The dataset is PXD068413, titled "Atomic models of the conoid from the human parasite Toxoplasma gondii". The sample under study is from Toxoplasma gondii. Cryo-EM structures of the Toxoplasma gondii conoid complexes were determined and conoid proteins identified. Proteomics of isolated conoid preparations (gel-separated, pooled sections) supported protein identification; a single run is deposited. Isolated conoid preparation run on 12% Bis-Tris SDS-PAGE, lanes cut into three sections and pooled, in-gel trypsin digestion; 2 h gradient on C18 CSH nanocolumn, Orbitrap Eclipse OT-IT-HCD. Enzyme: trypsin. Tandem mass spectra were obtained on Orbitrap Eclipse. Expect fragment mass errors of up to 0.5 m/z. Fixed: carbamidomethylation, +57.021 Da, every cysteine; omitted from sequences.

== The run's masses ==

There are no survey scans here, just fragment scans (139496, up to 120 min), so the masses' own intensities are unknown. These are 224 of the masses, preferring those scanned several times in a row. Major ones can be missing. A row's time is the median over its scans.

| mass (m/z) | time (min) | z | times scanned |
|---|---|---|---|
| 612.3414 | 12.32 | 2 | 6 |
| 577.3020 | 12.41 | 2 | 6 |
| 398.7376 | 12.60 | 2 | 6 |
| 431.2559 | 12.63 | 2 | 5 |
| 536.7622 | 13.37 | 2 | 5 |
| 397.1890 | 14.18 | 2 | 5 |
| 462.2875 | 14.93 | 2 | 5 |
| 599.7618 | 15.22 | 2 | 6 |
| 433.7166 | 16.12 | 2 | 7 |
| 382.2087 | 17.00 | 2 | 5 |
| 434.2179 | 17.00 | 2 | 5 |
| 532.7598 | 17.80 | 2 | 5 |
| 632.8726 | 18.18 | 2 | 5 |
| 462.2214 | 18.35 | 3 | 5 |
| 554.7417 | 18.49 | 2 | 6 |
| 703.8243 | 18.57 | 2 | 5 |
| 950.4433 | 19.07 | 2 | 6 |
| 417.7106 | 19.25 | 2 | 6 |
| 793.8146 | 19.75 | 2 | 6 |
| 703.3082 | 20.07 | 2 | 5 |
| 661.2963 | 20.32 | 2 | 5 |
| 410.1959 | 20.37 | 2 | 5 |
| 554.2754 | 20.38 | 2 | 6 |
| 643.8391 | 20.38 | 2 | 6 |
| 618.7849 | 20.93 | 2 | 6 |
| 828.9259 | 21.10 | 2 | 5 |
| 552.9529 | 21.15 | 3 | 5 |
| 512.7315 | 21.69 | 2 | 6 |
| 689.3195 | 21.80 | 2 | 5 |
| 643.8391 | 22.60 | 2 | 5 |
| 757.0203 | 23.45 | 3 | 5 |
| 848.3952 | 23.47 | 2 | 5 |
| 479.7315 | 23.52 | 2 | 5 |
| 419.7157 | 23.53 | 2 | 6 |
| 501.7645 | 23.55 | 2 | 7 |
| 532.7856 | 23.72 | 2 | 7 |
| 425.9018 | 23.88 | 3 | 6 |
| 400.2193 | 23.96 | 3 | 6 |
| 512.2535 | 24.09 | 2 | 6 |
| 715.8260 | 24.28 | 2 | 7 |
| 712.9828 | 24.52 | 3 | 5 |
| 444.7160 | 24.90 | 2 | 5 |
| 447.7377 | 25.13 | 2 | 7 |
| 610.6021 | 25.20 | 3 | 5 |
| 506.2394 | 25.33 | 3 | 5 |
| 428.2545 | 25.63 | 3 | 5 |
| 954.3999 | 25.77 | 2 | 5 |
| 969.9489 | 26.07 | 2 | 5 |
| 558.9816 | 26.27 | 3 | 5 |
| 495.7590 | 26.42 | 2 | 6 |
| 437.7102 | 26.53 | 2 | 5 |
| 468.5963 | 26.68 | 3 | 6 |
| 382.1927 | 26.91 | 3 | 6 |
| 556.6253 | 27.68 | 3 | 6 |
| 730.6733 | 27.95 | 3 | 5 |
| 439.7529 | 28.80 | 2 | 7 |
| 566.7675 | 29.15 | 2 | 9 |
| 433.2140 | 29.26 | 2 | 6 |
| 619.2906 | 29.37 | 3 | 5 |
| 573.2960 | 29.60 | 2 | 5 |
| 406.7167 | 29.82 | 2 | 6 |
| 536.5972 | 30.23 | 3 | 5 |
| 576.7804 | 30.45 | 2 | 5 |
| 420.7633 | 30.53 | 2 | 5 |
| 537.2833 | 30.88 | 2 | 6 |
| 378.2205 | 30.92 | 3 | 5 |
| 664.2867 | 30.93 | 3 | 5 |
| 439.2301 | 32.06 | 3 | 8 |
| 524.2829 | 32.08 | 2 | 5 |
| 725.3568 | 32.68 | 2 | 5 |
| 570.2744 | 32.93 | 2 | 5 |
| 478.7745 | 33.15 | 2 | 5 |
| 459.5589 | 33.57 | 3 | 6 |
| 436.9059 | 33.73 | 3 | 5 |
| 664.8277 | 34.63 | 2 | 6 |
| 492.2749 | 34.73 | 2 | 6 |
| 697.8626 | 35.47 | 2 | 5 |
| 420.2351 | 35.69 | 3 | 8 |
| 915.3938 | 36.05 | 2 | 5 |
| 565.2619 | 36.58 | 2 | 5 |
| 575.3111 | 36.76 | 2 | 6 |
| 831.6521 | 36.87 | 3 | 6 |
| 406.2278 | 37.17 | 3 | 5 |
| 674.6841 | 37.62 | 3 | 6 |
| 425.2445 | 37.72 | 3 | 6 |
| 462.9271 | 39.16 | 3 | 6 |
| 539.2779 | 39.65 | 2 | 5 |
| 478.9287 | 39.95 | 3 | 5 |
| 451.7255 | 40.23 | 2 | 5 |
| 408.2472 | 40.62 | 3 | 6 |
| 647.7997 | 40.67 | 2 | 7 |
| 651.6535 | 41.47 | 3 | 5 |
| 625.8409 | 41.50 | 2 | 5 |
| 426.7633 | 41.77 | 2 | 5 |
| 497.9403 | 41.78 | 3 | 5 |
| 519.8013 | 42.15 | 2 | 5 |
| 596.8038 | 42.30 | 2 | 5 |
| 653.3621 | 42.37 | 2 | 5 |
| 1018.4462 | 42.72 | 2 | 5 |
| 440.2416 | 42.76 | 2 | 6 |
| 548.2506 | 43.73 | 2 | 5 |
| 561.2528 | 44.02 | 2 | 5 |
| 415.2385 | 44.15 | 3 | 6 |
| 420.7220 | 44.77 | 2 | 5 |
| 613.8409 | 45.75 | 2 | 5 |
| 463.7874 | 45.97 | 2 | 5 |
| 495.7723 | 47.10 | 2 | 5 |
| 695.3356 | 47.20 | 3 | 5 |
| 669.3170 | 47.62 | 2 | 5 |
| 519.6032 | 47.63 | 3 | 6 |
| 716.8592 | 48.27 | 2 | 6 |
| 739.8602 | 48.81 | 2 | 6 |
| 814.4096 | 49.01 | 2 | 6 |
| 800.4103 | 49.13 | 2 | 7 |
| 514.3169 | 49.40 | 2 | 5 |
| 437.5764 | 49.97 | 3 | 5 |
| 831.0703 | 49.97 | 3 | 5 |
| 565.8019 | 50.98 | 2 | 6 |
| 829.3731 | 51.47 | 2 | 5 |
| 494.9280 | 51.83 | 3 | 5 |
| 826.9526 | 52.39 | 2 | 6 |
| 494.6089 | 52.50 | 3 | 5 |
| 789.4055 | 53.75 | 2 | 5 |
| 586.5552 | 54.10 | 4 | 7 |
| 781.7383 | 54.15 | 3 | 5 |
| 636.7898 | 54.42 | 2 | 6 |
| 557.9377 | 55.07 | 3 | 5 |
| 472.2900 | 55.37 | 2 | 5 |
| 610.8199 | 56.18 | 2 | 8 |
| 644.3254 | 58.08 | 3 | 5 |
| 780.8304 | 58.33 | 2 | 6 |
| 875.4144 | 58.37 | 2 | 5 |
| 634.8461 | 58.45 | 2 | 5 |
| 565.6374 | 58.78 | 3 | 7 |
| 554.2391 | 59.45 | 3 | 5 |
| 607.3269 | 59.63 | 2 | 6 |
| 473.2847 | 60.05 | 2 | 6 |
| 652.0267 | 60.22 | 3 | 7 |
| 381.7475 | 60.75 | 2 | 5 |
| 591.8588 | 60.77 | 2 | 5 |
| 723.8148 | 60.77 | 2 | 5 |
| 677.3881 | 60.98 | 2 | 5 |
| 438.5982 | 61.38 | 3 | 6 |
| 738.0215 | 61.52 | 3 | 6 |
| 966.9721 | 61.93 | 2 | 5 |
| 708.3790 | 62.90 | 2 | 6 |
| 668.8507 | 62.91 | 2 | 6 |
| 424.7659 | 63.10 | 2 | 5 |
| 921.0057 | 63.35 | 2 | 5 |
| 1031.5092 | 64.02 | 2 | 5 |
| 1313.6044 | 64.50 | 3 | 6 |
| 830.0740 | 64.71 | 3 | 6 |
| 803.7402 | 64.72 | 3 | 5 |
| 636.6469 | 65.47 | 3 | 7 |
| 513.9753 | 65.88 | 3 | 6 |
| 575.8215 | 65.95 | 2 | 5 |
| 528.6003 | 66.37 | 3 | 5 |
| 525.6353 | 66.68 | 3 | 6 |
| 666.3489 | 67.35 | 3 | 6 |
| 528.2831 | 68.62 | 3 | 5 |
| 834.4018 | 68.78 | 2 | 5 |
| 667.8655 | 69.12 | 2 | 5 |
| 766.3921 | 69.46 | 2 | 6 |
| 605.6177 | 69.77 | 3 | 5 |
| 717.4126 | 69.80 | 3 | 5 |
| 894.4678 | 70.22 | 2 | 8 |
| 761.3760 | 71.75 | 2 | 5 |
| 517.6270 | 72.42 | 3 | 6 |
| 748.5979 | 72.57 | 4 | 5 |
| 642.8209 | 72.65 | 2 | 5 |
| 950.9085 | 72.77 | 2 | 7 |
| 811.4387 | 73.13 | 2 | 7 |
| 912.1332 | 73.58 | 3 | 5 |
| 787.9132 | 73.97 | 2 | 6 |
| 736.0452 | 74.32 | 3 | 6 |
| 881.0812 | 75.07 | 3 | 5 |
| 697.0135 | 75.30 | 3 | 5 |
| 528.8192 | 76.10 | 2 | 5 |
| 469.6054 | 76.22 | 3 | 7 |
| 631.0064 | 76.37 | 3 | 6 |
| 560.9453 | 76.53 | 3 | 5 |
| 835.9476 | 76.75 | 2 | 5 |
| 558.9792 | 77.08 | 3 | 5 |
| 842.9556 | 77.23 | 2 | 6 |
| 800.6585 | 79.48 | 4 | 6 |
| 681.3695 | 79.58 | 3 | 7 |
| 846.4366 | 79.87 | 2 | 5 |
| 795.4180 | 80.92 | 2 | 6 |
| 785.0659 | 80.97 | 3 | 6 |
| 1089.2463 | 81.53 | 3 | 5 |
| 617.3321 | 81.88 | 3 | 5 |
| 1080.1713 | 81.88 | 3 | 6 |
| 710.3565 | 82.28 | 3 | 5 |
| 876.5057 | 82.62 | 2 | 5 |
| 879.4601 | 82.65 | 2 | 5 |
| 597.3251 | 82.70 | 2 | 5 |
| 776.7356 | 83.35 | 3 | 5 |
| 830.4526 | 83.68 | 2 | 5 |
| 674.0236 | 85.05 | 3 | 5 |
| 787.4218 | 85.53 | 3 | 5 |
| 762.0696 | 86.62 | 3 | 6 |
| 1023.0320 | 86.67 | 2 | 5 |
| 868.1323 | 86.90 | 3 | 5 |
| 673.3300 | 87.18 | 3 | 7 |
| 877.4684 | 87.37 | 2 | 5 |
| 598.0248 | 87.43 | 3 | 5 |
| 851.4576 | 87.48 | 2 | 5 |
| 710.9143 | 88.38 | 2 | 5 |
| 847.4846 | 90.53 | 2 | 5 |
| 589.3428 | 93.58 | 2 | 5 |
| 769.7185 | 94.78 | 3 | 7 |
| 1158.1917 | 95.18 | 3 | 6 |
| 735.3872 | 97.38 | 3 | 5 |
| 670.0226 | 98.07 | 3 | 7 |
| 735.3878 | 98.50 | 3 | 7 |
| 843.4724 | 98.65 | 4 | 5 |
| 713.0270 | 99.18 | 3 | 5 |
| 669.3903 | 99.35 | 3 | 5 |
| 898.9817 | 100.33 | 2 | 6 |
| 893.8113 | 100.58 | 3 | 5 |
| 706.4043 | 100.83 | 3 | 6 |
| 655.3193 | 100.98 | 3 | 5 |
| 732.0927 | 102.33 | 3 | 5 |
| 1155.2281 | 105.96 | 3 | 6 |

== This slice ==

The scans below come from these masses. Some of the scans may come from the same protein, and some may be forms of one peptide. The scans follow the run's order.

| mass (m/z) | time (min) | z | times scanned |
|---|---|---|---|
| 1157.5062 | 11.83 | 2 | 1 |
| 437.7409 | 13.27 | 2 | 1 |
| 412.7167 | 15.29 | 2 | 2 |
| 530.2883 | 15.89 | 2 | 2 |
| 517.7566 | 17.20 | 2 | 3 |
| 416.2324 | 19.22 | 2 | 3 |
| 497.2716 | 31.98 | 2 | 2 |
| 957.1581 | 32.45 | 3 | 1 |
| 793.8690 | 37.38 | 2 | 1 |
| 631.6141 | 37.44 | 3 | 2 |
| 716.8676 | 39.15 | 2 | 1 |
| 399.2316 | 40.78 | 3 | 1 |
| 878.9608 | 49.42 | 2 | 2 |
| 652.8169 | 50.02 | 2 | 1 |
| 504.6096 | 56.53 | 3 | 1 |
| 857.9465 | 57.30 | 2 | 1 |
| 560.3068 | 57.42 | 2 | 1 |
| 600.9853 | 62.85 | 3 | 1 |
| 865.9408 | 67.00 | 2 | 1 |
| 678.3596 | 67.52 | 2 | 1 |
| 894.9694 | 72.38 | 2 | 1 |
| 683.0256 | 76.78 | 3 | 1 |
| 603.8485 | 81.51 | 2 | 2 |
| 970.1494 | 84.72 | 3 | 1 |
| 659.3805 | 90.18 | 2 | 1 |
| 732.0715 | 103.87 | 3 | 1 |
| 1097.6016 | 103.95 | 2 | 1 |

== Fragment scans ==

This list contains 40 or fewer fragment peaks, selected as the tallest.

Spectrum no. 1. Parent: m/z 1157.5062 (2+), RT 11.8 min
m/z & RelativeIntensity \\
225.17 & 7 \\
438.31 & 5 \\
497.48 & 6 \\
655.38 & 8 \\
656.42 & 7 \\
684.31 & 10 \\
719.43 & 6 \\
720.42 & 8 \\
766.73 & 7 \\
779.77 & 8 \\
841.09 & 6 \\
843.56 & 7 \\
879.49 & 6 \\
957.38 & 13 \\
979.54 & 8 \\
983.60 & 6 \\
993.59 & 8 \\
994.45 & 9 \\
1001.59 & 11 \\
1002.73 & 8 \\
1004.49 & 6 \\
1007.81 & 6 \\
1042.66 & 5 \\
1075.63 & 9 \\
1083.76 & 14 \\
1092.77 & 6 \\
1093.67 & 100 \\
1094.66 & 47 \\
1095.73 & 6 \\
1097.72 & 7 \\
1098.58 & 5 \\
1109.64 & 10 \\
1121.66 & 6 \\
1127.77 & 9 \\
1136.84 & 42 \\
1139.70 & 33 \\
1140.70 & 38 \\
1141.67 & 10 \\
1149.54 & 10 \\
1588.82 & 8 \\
Fragment assignments: 879.49 (y11), 1042.66 (y12), 1588.82 (y20), 225.17 (b2), 1075.63 (b27-H2O^2+)
Matches:
- HSSGGGSRGGSSSGGGYGSGGGGSSSVK | tentative

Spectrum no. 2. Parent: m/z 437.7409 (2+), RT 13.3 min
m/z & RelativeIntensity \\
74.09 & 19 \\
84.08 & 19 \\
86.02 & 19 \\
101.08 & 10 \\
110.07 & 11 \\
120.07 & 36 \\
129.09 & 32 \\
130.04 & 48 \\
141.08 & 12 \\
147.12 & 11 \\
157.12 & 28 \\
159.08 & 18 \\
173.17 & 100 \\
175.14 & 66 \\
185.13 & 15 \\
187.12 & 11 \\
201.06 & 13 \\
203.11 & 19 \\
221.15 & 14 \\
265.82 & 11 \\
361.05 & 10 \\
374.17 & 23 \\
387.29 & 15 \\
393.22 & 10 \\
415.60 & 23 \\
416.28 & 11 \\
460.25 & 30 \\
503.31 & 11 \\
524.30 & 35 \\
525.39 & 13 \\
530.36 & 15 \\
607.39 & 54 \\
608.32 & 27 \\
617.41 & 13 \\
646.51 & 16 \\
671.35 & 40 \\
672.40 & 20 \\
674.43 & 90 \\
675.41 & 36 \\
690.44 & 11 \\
Fragment assignments: 175.14 (y1), 361.05 (y3), 503.31 (y5), 617.41 (y7), 674.43 (y8), 387.29 (y9^2+), 201.06 (b2), 157.12 (y1-H2O), 74.09 (a1), 173.17 (a2), 675.41 (y8 13C)
Matches:
- TVGGGAASVR | good
Protein: Transmembrane protein (TGRH88_042200, A0A7J6JYN5)

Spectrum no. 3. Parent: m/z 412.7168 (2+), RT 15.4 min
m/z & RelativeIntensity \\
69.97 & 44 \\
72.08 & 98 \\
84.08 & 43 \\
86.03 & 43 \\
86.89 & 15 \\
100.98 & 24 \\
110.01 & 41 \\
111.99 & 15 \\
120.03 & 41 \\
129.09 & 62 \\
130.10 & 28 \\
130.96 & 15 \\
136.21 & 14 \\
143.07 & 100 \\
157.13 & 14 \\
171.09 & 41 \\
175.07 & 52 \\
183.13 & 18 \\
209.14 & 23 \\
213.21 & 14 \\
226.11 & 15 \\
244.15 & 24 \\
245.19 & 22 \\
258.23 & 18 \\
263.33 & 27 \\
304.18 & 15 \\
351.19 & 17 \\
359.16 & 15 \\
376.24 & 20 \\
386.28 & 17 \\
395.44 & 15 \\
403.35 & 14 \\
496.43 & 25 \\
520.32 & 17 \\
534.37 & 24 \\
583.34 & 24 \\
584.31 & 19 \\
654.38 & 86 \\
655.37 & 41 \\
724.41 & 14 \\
Fragment assignments: 175.07 (y1), 496.43 (y4), 583.34 (y5), 654.38 (y6), 171.09 (b2), 157.13 (y1-H2O), 244.15 (y2-H2O), 143.07 (a2), 72.08 (imm. V), 120.03 (imm. F), 655.37 (y6 13C)
Matches:
- AVASSFSR | fair
- VAASFSSR | speculative
Protein: Prohibitin family protein, putative (TGME49_221850, S8F805), if the peptide is right

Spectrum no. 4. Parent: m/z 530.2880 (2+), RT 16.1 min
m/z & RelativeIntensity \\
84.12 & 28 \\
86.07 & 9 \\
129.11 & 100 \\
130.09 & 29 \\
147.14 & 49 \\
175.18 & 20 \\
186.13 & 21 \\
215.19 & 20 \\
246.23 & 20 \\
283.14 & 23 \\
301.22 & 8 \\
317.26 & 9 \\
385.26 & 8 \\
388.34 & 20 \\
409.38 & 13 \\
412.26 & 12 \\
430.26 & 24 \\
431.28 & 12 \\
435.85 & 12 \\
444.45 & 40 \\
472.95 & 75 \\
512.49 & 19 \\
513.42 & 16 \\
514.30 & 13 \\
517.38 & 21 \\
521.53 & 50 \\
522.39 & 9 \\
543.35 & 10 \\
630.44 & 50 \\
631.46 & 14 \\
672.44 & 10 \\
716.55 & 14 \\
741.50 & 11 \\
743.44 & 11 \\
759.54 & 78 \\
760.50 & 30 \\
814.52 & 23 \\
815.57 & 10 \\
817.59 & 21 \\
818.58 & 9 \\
Fragment assignments: 147.14 (y1), 246.23 (y2), 317.26 (y3), 388.34 (y4), 517.38 (y5), 630.44 (y6), 759.54 (y7), 444.45 (y8^2+), 472.95 (y9^2+), 301.22 (b3), 430.26 (b4), 543.35 (b5), 672.44 (b6), 743.44 (b7), 814.52 (b8), 129.11 (y1-H2O), 741.50 (y7-H2O), 283.14 (b3-H2O), 412.26 (b4-H2O), 521.53 (parent-H2O^2+), 86.07 (imm. L/I), 631.46 (y6 13C), 760.50 (y7 13C), 815.57 (b8 13C)
Matches:
- DGKEIEAAVK | firm
Protein: Prohibitin family protein, putative (TGME49_221850, S8F805)

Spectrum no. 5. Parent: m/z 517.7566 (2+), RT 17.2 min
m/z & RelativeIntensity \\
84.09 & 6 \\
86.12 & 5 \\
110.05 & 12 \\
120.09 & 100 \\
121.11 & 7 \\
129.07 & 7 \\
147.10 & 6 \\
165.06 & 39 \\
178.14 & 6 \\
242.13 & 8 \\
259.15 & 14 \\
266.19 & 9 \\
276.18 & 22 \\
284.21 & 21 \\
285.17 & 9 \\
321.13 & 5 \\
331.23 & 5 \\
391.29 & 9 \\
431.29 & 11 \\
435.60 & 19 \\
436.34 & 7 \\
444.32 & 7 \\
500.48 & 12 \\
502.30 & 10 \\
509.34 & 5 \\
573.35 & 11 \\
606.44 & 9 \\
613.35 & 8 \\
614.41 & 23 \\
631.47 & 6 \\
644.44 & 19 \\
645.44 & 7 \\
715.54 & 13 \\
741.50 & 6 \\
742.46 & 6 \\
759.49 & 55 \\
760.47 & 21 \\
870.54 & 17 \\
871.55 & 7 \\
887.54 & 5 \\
Fragment assignments: 147.10 (y1), 284.21 (y2), 431.29 (y3), 502.30 (y4), 573.35 (y5), 644.44 (y6), 759.49 (y7), 887.54 (y8), 276.18 (b2), 391.29 (b3), 129.07 (y1-H2O), 266.19 (y2-H2O), 741.50 (y7-H2O), 742.46 (y7-NH3), 259.15 (b2-NH3), 870.54 (y8-NH3 or b8-H2O), 110.05 (imm. H), 645.44 (y6 13C), 760.47 (y7 13C)
Matches:
- FQDAAAFHK | firm
Protein: Prohibitin family protein, putative (TGME49_221850, S8F805)

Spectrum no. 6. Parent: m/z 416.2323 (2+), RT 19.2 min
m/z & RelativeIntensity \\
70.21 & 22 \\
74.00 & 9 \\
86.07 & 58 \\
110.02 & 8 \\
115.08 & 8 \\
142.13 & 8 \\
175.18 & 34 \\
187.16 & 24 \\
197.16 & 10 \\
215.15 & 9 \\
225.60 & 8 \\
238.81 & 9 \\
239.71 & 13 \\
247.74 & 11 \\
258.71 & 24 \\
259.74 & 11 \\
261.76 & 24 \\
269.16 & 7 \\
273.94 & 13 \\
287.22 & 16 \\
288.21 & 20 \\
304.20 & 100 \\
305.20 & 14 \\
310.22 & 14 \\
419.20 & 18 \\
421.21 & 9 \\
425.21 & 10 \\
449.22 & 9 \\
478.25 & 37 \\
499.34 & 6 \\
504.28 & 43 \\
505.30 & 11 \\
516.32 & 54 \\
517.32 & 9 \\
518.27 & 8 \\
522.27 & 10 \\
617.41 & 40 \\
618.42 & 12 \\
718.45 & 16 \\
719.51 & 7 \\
Fragment assignments: nothing assigned
Matches: unknown

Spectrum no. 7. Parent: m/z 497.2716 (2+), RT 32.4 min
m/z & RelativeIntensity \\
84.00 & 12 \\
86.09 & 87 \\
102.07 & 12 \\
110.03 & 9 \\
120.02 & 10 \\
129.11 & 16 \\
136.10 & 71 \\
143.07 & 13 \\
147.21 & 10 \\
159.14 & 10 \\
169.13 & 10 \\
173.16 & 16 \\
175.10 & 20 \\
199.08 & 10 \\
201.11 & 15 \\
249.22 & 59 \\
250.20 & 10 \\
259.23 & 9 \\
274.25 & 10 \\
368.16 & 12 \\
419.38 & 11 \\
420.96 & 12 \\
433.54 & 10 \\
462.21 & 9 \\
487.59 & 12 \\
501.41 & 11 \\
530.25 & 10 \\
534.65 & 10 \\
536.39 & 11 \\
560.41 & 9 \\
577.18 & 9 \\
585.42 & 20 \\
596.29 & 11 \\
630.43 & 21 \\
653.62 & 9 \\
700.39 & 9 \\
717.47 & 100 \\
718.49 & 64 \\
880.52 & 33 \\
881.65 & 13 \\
Fragment assignments: 175.10 (y1), 274.25 (y2), 501.41 (y4), 630.43 (y5), 717.47 (y6), 880.52 (y7), 700.39 (y6-NH3), 259.23 (b2-H2O), 249.22 (a2), 136.10 (imm. Y), 881.65 (y7 13C)
Matches:
- LYSENLVR | firm
Protein: Sel1 repeat-containing protein (TGME49_254490, S8F782)

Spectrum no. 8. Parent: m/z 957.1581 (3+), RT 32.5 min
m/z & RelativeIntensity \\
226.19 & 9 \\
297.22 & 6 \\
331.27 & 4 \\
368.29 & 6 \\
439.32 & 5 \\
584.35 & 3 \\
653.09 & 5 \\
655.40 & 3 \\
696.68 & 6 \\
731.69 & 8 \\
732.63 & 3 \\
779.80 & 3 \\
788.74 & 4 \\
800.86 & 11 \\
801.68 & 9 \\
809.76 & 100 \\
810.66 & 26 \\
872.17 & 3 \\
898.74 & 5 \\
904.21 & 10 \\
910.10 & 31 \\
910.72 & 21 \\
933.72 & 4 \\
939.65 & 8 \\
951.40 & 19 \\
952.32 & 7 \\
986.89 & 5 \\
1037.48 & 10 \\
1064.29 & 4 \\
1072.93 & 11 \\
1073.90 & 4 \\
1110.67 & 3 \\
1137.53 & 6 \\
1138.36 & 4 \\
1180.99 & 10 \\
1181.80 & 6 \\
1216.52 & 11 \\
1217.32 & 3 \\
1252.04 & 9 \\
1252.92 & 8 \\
Fragment assignments: 1110.67 (y9), 653.09 (y11^2+), 696.68 (y12^2+), 809.76 (y14^2+), 986.89 (y18^2+), 1037.48 (y19^2+), 1072.93 (y20^2+), 1180.99 (y22^2+), 1216.52 (y23^2+), 1252.04 (y24^2+), 910.10 (y26^3+), 933.72 (y27^3+), 439.32 (b5), 898.74 (b10), 1137.53 (b13), 800.86 (y14-H2O^2+ or y14-NH3^2+), 904.21 (y26-H2O^3+ or y26-NH3^3+), 1138.36 (b13 13C)
Matches:
- AAPQAASEATAPADPESPPTRPSQRPLR | good
Protein: Transmembrane protein (TGRH88_042200, A0A7J6JYN5)

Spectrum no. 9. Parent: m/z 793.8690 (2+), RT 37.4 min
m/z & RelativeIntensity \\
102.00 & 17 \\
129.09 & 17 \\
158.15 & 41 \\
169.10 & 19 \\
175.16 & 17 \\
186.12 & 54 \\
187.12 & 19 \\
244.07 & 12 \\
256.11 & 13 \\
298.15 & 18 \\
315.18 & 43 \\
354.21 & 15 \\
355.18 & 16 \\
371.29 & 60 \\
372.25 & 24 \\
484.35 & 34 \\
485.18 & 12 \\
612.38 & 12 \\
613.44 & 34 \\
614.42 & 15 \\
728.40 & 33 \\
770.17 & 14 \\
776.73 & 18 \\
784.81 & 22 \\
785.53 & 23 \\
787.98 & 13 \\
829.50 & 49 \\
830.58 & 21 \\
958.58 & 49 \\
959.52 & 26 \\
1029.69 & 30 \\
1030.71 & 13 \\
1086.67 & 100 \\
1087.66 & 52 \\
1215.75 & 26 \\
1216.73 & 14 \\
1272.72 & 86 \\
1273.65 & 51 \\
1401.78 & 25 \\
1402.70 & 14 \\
Fragment assignments: 175.16 (y1), 371.29 (y3), 484.35 (y4), 613.44 (y5), 728.40 (y6), 829.50 (y7), 958.58 (y8), 1029.69 (y9), 1086.67 (y10), 1215.75 (y11), 1272.72 (y12), 1401.78 (y13), 186.12 (b2), 315.18 (b3), 372.25 (b4), 169.10 (b2-NH3), 298.15 (b3-NH3), 354.21 (b4-H2O), 355.18 (b4-NH3), 612.38 (b7-NH3), 158.15 (a2), 784.81 (parent-H2O^2+), 485.18 (y4 13C), 614.42 (y5 13C), 830.58 (y7 13C), 959.52 (y8 13C), 1030.71 (y9 13C), 1087.66 (y10 13C), 1216.73 (y11 13C), 1273.65 (y12 13C), 1402.70 (y13 13C)
Matches:
- NAEGEGAETDELPVR | firm
Protein: Sel1 repeat-containing protein (TGME49_254490, S8F782)

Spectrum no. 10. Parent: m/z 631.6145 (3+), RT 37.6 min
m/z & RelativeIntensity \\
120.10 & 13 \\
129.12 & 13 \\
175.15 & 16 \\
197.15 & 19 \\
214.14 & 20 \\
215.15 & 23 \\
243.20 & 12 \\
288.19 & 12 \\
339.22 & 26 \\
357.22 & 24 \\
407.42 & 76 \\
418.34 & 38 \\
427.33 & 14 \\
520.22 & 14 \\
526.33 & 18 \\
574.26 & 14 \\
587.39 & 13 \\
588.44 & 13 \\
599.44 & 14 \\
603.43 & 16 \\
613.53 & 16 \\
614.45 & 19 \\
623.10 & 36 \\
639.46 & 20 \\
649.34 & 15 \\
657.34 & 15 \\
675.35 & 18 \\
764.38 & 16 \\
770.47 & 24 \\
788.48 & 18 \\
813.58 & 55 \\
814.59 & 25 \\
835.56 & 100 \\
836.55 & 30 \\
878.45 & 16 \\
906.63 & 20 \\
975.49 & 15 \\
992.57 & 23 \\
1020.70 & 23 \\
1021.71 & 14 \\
Fragment assignments: 175.15 (y1), 520.22 (y4), 649.34 (y5), 764.38 (y6), 878.45 (y7), 992.57 (y8), 813.58 (y14^2+), 588.44 (b5), 675.35 (b6), 788.48 (b7), 623.10 (b11^2+), 975.49 (y8-NH3), 657.34 (b6-H2O), 770.47 (y13^2+ or b7-H2O)
Matches:
- EHSYASLINNDEETDR | firm
Protein: Prohibitin family protein, putative (TGME49_221850, S8F805)

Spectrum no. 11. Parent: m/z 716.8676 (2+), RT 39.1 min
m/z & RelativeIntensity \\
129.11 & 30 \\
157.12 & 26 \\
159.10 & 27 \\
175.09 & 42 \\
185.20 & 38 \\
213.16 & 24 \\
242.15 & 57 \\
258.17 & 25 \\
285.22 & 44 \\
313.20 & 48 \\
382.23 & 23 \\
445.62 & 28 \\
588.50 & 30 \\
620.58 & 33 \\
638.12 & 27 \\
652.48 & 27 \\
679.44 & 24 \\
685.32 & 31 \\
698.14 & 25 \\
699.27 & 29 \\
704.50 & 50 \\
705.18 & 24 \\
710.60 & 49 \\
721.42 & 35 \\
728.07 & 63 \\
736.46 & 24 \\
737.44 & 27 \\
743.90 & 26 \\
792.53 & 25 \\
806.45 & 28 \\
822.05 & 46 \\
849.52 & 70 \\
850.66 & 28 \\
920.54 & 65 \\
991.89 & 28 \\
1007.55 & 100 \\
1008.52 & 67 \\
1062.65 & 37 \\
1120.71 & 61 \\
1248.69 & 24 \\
Fragment assignments: 175.09 (y1), 849.52 (y7), 920.54 (y8), 1007.55 (y9), 1120.71 (y10), 1248.69 (y12), 185.20 (b2), 242.15 (b3), 313.20 (b4), 685.32 (b8), 285.22 (a4), 157.12 (a2 or y1-H2O), 850.66 (y7 13C), 1008.52 (y9 13C)
Matches:
- LAGALSATSEEVER | firm
Protein: Myosin heavy chain, putative (TGME49_316530, A0A125YNG5)

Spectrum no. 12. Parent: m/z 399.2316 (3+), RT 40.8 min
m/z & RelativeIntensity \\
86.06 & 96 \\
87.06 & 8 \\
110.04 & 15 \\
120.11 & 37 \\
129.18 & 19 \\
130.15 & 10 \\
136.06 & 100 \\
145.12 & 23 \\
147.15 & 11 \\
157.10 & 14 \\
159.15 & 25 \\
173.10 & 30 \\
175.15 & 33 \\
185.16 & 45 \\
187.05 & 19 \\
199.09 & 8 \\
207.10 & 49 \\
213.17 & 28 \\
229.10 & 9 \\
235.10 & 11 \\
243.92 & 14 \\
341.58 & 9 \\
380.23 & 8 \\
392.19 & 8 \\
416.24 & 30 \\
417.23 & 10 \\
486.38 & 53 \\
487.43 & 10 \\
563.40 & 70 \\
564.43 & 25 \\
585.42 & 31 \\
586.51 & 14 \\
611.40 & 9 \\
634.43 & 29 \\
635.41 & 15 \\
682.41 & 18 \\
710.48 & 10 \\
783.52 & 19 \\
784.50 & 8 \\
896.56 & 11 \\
Fragment assignments: 175.15 (y1), 611.40 (y5), 682.41 (y6), 341.58 (y6^2+), 783.52 (y7), 392.19 (y7^2+), 896.56 (y8), 585.42 (b6), 157.10 (y1-H2O), 173.10 (a2 or y3^2+), 86.06 (imm. L/I), 110.04 (imm. H), 586.51 (b6 13C), 784.50 (y7 13C)
Matches:
- ISVLTAEHLGR | good
Protein: Diacylglycerol kinase (TGME49_202460, S8GEF4)

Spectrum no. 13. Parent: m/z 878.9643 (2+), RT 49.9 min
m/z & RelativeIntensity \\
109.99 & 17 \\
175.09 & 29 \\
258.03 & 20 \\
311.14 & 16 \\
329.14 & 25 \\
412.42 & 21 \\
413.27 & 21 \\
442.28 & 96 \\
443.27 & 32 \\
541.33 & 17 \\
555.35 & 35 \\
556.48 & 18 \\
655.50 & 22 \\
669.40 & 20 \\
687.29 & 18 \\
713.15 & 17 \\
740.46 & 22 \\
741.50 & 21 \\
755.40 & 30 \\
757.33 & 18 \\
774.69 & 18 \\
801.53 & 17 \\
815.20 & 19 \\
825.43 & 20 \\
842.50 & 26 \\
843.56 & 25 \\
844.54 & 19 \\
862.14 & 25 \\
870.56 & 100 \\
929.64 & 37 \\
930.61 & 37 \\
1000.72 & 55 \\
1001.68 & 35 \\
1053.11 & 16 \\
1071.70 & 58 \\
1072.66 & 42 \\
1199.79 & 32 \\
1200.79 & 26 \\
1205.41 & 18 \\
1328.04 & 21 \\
Fragment assignments: 175.09 (y1), 442.28 (y4), 555.35 (y5), 755.40 (y7), 842.50 (y8), 929.64 (y9), 1000.72 (y10), 1071.70 (y11), 1199.79 (y12), 815.20 (y16^2+), 258.03 (b2), 329.14 (b3), 757.33 (b7), 825.43 (y8-NH3), 655.50 (y13-H2O^2+), 311.14 (b3-H2O), 413.27 (b4-NH3), 541.33 (b5-NH3), 669.40 (b6-NH3), 740.46 (b7-NH3), 443.27 (y4 13C), 1001.68 (y10 13C), 1072.66 (y11 13C), 1200.79 (y12 13C)
Matches:
- QEATQQAASSSILPAVR | firm
Protein: Sel1 repeat-containing protein (TGME49_254490, S8F782)

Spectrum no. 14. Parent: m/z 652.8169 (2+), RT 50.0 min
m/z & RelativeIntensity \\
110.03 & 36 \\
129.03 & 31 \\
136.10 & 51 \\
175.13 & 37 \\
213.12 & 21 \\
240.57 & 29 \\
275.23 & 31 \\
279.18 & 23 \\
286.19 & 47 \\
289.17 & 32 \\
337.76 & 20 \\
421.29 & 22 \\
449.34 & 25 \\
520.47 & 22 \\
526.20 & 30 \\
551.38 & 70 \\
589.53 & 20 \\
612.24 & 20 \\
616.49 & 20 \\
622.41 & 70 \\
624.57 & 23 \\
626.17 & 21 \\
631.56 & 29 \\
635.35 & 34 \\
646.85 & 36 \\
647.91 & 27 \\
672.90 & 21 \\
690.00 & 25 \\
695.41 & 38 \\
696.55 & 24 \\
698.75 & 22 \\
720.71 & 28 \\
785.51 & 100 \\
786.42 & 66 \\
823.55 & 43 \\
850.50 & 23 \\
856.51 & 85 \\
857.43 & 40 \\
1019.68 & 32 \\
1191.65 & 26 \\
Fragment assignments: 175.13 (y1), 551.38 (y5), 622.41 (y6), 785.51 (y7), 856.51 (y8), 1019.68 (y9), 1191.65 (y11), 286.19 (b3), 449.34 (b4), 520.47 (b5), 421.29 (a4), 136.10 (imm. Y), 857.43 (y8 13C)
Matches:
- LGDYAYAGYGVR | firm
Protein: Sel1 repeat-containing protein (TGME49_254490, S8F782)

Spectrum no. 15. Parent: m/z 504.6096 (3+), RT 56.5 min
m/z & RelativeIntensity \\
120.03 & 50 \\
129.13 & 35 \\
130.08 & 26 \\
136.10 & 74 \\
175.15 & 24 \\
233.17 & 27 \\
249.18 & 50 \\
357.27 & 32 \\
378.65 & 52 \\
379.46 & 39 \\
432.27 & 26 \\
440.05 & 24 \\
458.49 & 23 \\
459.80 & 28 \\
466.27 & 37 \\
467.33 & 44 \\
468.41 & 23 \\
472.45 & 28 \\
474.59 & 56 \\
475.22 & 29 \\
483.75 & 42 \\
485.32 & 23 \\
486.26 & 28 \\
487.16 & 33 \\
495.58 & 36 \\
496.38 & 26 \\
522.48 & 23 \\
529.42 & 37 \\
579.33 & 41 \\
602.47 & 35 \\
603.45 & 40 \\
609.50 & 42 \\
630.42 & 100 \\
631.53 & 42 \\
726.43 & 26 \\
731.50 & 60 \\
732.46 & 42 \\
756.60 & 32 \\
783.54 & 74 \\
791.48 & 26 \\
Fragment assignments: 175.15 (y1), 466.27 (y3), 579.33 (y4), 726.43 (y5), 783.54 (y6), 630.42 (b6), 458.49 (b9-H2O^2+), 129.13 (a1), 467.33 (b5 or b9^2+), 120.03 (imm. F), 136.10 (imm. Y), 631.53 (b6 13C)
Matches:
- RVPGGYVGFIQYR | firm
Protein: Prohibitin family protein, putative (TGME49_221850, S8F805)

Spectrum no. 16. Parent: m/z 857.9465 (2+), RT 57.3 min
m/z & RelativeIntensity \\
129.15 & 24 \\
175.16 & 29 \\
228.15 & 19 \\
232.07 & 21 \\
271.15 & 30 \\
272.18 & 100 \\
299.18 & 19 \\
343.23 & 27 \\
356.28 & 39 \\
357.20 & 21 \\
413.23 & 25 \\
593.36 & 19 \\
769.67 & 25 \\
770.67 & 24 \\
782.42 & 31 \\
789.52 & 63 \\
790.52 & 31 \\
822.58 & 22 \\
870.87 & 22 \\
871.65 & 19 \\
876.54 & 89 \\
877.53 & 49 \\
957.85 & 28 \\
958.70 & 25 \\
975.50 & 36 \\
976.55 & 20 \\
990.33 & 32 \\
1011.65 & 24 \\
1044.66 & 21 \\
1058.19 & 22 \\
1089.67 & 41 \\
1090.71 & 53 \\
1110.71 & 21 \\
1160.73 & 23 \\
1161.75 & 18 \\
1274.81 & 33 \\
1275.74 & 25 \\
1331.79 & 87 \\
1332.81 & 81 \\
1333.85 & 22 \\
Fragment assignments: 175.16 (y1), 272.18 (y2), 343.23 (y3), 593.36 (y5), 789.52 (y7), 876.54 (y8), 975.50 (y9), 1089.67 (y10), 1160.73 (y11), 1274.81 (y13), 1331.79 (y14), 271.15 (b4), 129.15 (a2), 356.28 (a5), 413.23 (a6), 790.52 (y7 13C), 877.53 (y8 13C), 976.55 (y9 13C), 1161.75 (y11 13C), 1275.74 (y13 13C), 1332.81 (y14 13C)
Matches:
- GVGGIGGGANVSPVSYAPR | firm
Protein: Tetratricopeptide repeat-containing protein (TGME49_287480, S8GH21)

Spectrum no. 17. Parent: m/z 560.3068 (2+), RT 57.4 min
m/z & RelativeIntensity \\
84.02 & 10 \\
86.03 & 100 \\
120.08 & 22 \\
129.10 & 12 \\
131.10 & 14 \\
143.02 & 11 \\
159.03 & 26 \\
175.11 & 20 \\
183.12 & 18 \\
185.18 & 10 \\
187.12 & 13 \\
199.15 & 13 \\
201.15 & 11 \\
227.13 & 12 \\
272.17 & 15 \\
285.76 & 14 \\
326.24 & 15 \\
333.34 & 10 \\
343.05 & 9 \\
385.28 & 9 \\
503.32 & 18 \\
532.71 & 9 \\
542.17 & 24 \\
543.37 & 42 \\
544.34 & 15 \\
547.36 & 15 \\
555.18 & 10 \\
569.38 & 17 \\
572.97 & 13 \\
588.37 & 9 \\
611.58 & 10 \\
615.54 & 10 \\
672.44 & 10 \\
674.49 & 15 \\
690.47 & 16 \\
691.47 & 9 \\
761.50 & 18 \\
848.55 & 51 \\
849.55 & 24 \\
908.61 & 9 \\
Fragment assignments: 333.34 (y3), 543.37 (y5), 690.47 (y6), 761.50 (y7), 848.55 (y8), 159.03 (b2), 272.17 (b3), 674.49 (b7), 129.10 (y1-H2O), 672.44 (y6-H2O), 131.10 (a2), 86.03 (imm. L/I), 120.08 (imm. F), 544.34 (y5 13C), 849.55 (y8 13C)
Matches:
- SAISAFPLDAK | firm
Protein: Sel1 repeat-containing protein (TGME49_254490, S8F782)

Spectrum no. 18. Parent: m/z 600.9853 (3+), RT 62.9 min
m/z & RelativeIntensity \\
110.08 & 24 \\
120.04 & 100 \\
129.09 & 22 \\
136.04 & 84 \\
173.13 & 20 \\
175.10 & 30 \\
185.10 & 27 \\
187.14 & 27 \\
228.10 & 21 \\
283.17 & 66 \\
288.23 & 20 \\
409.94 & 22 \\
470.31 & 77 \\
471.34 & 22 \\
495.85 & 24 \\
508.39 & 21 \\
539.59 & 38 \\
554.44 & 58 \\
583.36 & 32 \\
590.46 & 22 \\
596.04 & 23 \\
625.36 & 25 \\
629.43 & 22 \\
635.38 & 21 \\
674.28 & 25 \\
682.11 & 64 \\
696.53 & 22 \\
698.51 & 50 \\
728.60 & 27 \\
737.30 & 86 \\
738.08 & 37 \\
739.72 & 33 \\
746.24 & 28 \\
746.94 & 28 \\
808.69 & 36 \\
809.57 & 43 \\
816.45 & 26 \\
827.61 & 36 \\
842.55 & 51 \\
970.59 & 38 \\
Fragment assignments: 175.10 (y1), 288.23 (y2), 698.51 (y6), 842.55 (y8), 970.59 (y9), 554.44 (y10^2+), 625.36 (y12^2+), 682.11 (y13^2+), 746.24 (y14^2+), 827.61 (y15^2+), 283.17 (a2), 110.08 (imm. H), 120.04 (imm. F), 136.04 (imm. Y)
Matches:
- FYQLAAHQGSPLAELR | firm
Protein: Sel1 repeat-containing protein (TGME49_254490, S8F782)

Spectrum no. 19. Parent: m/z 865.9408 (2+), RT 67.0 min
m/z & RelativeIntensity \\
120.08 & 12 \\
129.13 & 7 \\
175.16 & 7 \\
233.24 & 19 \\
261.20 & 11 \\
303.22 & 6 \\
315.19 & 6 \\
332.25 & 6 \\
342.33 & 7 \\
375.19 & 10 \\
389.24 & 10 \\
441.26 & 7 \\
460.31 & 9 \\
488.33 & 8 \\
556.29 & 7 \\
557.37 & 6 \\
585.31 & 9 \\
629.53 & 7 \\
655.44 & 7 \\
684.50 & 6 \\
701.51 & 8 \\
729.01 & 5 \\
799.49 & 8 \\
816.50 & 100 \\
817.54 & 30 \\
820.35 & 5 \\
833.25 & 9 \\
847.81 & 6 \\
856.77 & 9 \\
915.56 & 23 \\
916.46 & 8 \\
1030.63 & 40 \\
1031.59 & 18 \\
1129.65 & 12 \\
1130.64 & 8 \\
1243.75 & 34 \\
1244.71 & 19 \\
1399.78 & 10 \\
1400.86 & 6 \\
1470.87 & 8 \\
Fragment assignments: 175.16 (y1), 303.22 (y2), 1030.63 (y9), 1129.65 (y10), 1243.75 (y11), 1399.78 (y13), 1470.87 (y14), 261.20 (b2), 332.25 (b3), 389.24 (b4), 488.33 (b5), 701.51 (b7), 556.29 (y10-H2O^2+), 315.19 (b3-NH3), 585.31 (b6-NH3), 684.50 (b7-NH3), 233.24 (a2), 460.31 (a5), 816.50 (y7 or b8), 915.56 (y8 or b9), 856.77 (parent-H2O^2+), 1031.59 (y9 13C), 1130.64 (y10 13C), 1244.71 (y11 13C)
Matches:
- FIAGVNVDVPGTEEQR | firm
Protein: Transmembrane protein (TGRH88_042200, A0A7J6JYN5)

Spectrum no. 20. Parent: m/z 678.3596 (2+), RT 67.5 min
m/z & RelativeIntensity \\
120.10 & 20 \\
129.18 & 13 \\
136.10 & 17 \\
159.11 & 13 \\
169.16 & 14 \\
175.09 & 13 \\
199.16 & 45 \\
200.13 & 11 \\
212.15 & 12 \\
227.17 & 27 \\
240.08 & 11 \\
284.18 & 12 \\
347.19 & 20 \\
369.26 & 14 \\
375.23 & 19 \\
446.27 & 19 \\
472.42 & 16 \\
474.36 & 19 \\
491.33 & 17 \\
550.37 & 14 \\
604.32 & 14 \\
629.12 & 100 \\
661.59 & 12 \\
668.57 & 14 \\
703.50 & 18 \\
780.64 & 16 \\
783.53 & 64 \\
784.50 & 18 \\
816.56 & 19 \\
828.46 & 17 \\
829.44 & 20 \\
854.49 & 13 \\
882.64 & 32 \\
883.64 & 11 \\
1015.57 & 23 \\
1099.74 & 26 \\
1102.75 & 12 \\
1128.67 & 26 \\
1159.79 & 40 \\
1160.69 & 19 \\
Relative to scan 15, the neutral mass is about 156.10 Da lighter. Recurring here: that scan's y1 and y6. Moved by the same mass: scan 15's b6 to 474.36 (b5 here).
Fragment assignments: 175.09 (y1), 783.53 (y6), 882.64 (y7), 1102.75 (y9), 1159.79 (y10), 629.12 (y11^2+), 474.36 (b5), 169.16 (a2), 446.27 (a5), 120.10 (imm. F), 136.10 (imm. Y), 784.50 (y6 13C), 883.64 (y7 13C), 1160.69 (y10 13C)
Matches:
- VPGGYVGFIQYR | firm
Protein: Prohibitin family protein, putative (TGME49_221850, S8F805)

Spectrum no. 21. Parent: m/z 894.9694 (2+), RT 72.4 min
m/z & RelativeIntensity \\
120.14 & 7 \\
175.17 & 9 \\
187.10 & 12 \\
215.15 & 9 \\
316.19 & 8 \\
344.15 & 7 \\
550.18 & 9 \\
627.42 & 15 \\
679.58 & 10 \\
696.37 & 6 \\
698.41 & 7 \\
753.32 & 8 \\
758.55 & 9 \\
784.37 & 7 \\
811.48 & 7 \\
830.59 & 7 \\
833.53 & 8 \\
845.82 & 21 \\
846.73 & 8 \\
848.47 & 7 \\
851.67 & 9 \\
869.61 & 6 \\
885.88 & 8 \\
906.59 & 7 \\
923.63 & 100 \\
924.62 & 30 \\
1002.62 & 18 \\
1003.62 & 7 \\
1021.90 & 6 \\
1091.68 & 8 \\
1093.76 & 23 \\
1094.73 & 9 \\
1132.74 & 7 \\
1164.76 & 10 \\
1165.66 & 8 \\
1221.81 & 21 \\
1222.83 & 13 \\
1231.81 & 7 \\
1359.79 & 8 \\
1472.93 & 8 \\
Fragment assignments: 175.17 (y1), 627.42 (y5), 698.41 (y6), 923.63 (y8), 1093.76 (y10), 1164.76 (y11), 1221.81 (y12), 845.82 (y16^2+), 696.37 (b7), 753.32 (b8), 1091.68 (b11), 906.59 (y8-NH3), 550.18 (b5-H2O), 848.47 (b9-H2O), 1231.81 (a13), 924.62 (y8 13C), 1094.73 (y10 13C), 1165.66 (y11 13C), 1222.83 (y12 13C)
Matches:
- VAM(+15.99)SYGAGIPQAPELLR | firm
Protein: Sel1 repeat-containing protein (TGME49_254490, S8F782)

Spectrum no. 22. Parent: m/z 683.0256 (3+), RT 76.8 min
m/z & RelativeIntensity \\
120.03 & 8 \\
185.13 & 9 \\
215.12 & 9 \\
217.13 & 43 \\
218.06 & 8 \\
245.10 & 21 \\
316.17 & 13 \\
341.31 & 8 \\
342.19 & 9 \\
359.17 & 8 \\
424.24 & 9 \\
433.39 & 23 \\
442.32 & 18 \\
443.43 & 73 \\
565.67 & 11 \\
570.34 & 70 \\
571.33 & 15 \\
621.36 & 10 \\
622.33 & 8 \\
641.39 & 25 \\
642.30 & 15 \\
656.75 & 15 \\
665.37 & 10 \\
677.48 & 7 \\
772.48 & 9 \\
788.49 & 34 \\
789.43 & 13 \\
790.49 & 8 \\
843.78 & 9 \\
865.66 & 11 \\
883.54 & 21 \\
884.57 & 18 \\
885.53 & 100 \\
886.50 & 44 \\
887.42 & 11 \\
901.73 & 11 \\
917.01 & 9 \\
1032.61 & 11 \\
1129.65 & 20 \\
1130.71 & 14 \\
Fragment assignments: 217.13 (y4^2+), 788.49 (y8), 341.31 (b3), 442.32 (b4), 641.39 (b6), 885.53 (b8), 443.43 (b8^2+), 565.67 (b11^2+), 772.48 (b15^2+), 316.17 (y3-NH3), 424.24 (b4-H2O), 185.13 (a2), 789.43 (y8 13C), 886.50 (b8 13C)
Matches:
- LVQTAKPM(+15.99)SGTQGDLAVGTR via the M+1 peak | tentative
Protein: CW-type Zinc Finger protein (TGME49_221200, S8GJC2), if the peptide is right

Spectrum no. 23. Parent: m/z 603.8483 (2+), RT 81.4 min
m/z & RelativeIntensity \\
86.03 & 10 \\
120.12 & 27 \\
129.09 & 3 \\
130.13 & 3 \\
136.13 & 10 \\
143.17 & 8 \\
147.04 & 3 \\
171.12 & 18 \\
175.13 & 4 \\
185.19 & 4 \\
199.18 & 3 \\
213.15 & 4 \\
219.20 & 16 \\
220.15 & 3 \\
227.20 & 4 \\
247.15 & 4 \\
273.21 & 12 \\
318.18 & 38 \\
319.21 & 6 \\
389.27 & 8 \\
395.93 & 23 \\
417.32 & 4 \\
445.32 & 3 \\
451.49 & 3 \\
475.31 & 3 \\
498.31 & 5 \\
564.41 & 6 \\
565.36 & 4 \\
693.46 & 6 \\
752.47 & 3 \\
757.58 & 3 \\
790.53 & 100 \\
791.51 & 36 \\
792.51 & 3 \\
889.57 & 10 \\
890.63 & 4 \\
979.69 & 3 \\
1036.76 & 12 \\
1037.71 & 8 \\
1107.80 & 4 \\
Fragment assignments: 175.13 (y1), 564.41 (y4), 693.46 (y5), 790.53 (y6), 395.93 (y6^2+), 889.57 (y7), 445.32 (y7^2+), 1036.76 (y8), 1107.80 (y9), 171.12 (b2), 318.18 (b3), 417.32 (b4), 143.17 (a2), 389.27 (a4), 86.03 (imm. L/I), 120.12 (imm. F), 136.13 (imm. Y), 791.51 (y6 13C), 890.63 (y7 13C), 1037.71 (y8 13C)
Matches:
- VAFVPELYLR | firm
Protein: Prohibitin family protein, putative (TGME49_221850, S8F805)

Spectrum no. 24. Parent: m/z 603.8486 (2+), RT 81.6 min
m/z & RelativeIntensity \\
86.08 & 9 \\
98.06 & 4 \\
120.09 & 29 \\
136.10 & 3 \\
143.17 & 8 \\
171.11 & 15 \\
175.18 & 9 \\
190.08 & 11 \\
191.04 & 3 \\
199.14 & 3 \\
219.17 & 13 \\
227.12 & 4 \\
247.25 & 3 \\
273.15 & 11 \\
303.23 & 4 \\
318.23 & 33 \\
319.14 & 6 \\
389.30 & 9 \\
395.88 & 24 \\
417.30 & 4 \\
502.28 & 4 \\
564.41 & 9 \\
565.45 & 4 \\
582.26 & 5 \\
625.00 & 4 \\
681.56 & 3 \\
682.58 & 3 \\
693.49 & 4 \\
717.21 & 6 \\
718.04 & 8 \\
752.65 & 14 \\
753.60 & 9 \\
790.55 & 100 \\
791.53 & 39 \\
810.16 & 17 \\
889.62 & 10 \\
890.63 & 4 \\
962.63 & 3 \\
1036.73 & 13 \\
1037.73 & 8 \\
The same precursor as scan 23 and at about the same time. Recurring here: that scan's b4, y1, y4, y5, y6, y6^2+, y7 and y8.
Fragment assignments: 175.18 (y1), 564.41 (y4), 693.49 (y5), 790.55 (y6), 395.88 (y6^2+), 889.62 (y7), 1036.73 (y8), 171.11 (b2), 318.23 (b3), 417.30 (b4), 143.17 (a2), 389.30 (a4), 86.08 (imm. L/I), 120.09 (imm. F), 136.10 (imm. Y), 565.45 (y4 13C), 791.53 (y6 13C), 890.63 (y7 13C), 1037.73 (y8 13C)
Matches:
- VAFVPELYLR | firm
Protein: Prohibitin family protein, putative (TGME49_221850, S8F805)

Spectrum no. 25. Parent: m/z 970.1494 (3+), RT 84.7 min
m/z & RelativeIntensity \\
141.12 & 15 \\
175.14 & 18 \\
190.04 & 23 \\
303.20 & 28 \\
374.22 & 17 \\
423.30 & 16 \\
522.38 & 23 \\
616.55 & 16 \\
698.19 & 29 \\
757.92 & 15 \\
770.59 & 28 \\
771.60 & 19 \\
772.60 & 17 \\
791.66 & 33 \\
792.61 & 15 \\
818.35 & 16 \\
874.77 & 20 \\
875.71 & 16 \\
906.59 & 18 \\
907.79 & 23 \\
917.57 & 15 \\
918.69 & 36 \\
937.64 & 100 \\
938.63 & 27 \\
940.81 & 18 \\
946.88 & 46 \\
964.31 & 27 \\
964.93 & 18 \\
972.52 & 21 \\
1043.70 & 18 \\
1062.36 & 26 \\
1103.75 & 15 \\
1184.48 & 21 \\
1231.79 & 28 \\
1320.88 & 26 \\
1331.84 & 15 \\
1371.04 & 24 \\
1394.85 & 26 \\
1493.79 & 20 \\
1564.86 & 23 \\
Fragment assignments: 175.14 (y1), 423.30 (y3), 522.38 (y4), 791.66 (y7), 906.59 (y8), 1043.70 (y9), 1231.79 (y11), 616.55 (y11^2+), 1394.85 (y12), 698.19 (y12^2+), 918.69 (y16^2+), 1062.36 (y19^2+), 1184.48 (y21^2+), 1371.04 (y25^2+), 946.88 (y26^3+), 972.52 (b10), 757.92 (b15^2+), 141.12 (a2), 964.31 (parent-H2O^3+), 792.61 (y7 13C)
Matches:
- APTGSQDESVTLQSLYSTHDGLVVFTR | firm
Protein: Myosin heavy chain, putative (TGME49_316530, A0A125YNG5)

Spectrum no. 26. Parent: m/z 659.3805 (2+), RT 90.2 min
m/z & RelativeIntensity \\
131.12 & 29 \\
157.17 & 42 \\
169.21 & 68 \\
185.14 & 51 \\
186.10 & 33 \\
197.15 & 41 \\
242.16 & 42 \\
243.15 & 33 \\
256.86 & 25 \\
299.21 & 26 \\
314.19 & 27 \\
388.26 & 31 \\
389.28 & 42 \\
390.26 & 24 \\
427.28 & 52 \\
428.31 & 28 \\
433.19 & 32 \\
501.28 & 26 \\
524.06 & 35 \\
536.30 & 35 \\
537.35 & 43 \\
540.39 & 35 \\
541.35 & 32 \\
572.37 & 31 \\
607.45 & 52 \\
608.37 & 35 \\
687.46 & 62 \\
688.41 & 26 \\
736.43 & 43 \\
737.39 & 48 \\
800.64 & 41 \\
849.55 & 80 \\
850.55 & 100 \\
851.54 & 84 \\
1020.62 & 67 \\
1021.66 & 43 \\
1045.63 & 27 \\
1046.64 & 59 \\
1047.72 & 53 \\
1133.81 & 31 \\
Fragment assignments: 388.26 (y4), 501.28 (y5), 572.37 (y6), 687.46 (y7), 800.64 (y8), 1020.62 (y10), 1133.81 (y11), 185.14 (b2), 314.19 (y3-NH3), 157.17 (a2 or y1-H2O), 688.41 (y7 13C), 1021.66 (y10 13C)
Matches:
- ALLGYLDALGVGR | firm
Protein: Sel1 repeat-containing protein (TGME49_254490, S8F782)

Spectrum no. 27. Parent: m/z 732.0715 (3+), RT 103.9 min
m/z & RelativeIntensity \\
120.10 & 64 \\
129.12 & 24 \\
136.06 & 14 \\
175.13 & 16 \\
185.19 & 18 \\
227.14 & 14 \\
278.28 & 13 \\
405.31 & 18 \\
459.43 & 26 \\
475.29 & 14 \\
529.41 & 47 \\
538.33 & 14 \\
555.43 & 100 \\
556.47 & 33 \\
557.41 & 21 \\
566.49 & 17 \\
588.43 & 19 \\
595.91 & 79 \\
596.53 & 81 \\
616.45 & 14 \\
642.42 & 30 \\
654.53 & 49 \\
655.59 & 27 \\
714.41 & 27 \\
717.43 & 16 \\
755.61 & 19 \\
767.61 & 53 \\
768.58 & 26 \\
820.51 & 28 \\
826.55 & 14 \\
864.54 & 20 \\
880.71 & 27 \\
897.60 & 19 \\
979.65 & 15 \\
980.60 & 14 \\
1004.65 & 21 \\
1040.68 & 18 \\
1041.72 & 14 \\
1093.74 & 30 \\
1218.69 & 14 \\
Fragment assignments: 175.13 (y1), 555.43 (y5), 278.28 (y5^2+), 654.53 (y6), 767.61 (y7), 880.71 (y8), 185.19 (b2), 979.65 (b10), 714.41 (b14^2+), 820.51 (b16^2+), 538.33 (y5-NH3), 864.54 (a9), 120.10 (imm. F), 556.47 (y5 13C), 655.59 (y6 13C), 768.58 (y7 13C)
Matches:
- LAPFATM(+15.99)SGSSTFLIVPLAVR | good
Protein: Tetratricopeptide repeat-containing protein (TGME49_287480, S8GH21)

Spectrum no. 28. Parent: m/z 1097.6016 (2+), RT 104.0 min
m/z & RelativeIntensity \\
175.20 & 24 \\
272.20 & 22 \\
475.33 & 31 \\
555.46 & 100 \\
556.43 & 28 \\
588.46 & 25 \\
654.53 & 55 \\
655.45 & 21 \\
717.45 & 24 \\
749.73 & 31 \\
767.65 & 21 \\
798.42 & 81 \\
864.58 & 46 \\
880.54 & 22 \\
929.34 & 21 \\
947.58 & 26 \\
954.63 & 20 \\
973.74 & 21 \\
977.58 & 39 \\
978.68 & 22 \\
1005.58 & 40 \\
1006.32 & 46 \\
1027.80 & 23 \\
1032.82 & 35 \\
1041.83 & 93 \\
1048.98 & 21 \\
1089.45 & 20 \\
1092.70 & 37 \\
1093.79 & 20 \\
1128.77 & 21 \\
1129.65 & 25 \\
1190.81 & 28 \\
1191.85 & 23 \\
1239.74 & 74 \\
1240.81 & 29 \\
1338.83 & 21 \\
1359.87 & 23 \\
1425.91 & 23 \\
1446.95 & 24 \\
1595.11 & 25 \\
Same neutral mass as scan 27, in a different charge state and at about the same time. Shared peaks include scan 27's y1, y5, y6, y7 and y8.
Fragment assignments: 175.20 (y1), 555.46 (y5), 654.53 (y6), 767.65 (y7), 880.54 (y8), 1027.80 (y9), 1128.77 (y10), 1359.87 (y13), 1446.95 (y14), 1005.58 (y19^2+), 749.73 (y7-H2O), 864.58 (a9), 1089.45 (parent-NH3^2+), 556.43 (y5 13C), 655.45 (y6 13C)
Matches:
- LAPFATM(+15.99)SGSSTFLIVPLAVR | firm
Protein: Tetratricopeptide repeat-containing protein (TGME49_287480, S8GH21)

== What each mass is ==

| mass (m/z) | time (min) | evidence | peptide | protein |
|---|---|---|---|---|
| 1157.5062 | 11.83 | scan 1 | HSSGGGSRGGSSSGGGYGSGGGGSSSVK (uncertain) | - |
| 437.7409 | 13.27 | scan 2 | TVGGGAASVR | Transmembrane protein (A0A7J6JYN5) |
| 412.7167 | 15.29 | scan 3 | AVASSFSR (uncertain) | Prohibitin family protein, putative (S8F805), if the peptide is right |
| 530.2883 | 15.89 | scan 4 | DGKEIEAAVK | Prohibitin family protein, putative (S8F805) |
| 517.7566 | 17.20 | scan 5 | FQDAAAFHK | Prohibitin family protein, putative (S8F805) |
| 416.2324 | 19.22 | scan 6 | unassigned | - |
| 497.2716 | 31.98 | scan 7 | LYSENLVR | Sel1 repeat-containing protein (S8F782) |
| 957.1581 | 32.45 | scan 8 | AAPQAASEATAPADPESPPTRPSQRPLR | Transmembrane protein (A0A7J6JYN5) |
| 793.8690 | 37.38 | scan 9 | NAEGEGAETDELPVR | Sel1 repeat-containing protein (S8F782) |
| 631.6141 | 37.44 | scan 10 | EHSYASLINNDEETDR | Prohibitin family protein, putative (S8F805) |
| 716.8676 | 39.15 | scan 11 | LAGALSATSEEVER | Myosin heavy chain, putative (A0A125YNG5) |
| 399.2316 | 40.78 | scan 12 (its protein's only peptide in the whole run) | ISVLTAEHLGR | Diacylglycerol kinase (S8GEF4) (rests on one peptide) |
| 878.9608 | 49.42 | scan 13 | QEATQQAASSSILPAVR | Sel1 repeat-containing protein (S8F782) |
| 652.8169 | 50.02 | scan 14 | LGDYAYAGYGVR | Sel1 repeat-containing protein (S8F782) |
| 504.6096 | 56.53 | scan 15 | RVPGGYVGFIQYR | Prohibitin family protein, putative (S8F805) |
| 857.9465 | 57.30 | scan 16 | GVGGIGGGANVSPVSYAPR | Tetratricopeptide repeat-containing protein (S8GH21) |
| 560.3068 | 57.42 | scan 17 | SAISAFPLDAK | Sel1 repeat-containing protein (S8F782) |
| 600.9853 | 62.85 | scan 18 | FYQLAAHQGSPLAELR | Sel1 repeat-containing protein (S8F782) |
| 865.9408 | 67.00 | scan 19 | FIAGVNVDVPGTEEQR | Transmembrane protein (A0A7J6JYN5) |
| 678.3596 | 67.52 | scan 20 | VPGGYVGFIQYR | Prohibitin family protein, putative (S8F805) |
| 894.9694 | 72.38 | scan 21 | VAM(+15.99)SYGAGIPQAPELLR | Sel1 repeat-containing protein (S8F782) |
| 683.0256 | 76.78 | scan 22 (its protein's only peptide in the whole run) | LVQTAKPM(+15.99)SGTQGDLAVGTR via the M+1 peak (only a guess) | CW-type Zinc Finger protein (S8GJC2), if the peptide is right (rests on one peptide) |
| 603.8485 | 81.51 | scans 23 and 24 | VAFVPELYLR | Prohibitin family protein, putative (S8F805) |
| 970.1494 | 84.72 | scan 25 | APTGSQDESVTLQSLYSTHDGLVVFTR | Myosin heavy chain, putative (A0A125YNG5) |
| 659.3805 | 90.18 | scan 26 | ALLGYLDALGVGR | Sel1 repeat-containing protein (S8F782) |
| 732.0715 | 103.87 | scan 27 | LAPFATM(+15.99)SGSSTFLIVPLAVR | Tetratricopeptide repeat-containing protein (S8GH21) |
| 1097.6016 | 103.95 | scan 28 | LAPFATM(+15.99)SGSSTFLIVPLAVR | Tetratricopeptide repeat-containing protein (S8GH21) |

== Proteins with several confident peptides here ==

- Scans 2, 8 and 19: 3 peptides of Transmembrane protein (TGRH88_042200, A0A7J6JYN5). These scans cover residues 94-121, 158-167 and 236-251 of its 414 residues.
- Scans 4, 5, 10, 15, 20, 23 and 24: 6 peptides of Prohibitin family protein, putative (TGME49_221850, S8F805). These scans cover residues 51-63, 107-116, 123-132, 156-171 and 180-188 of its 210 residues. Scan 3 may belong here too.
- Scans 7, 9, 13, 14, 17, 18, 21 and 26: 8 peptides of Sel1 repeat-containing protein (TGME49_254490, S8F782). These scans cover residues 532-548, 571-578, 680-694, 758-774, 886-898, 1094-1121 and 1432-1442 of its 1519 residues.
- Scans 11 and 25: 2 peptides of Myosin heavy chain, putative (TGME49_316530, A0A125YNG5). These scans cover residues 441-454 and 658-684 of its 830 residues.
- Scans 16, 27 and 28: 2 peptides of Tetratricopeptide repeat-containing protein (TGME49_287480, S8GH21). These scans cover residues 2645-2665 and 3410-3428 of its 4975 residues.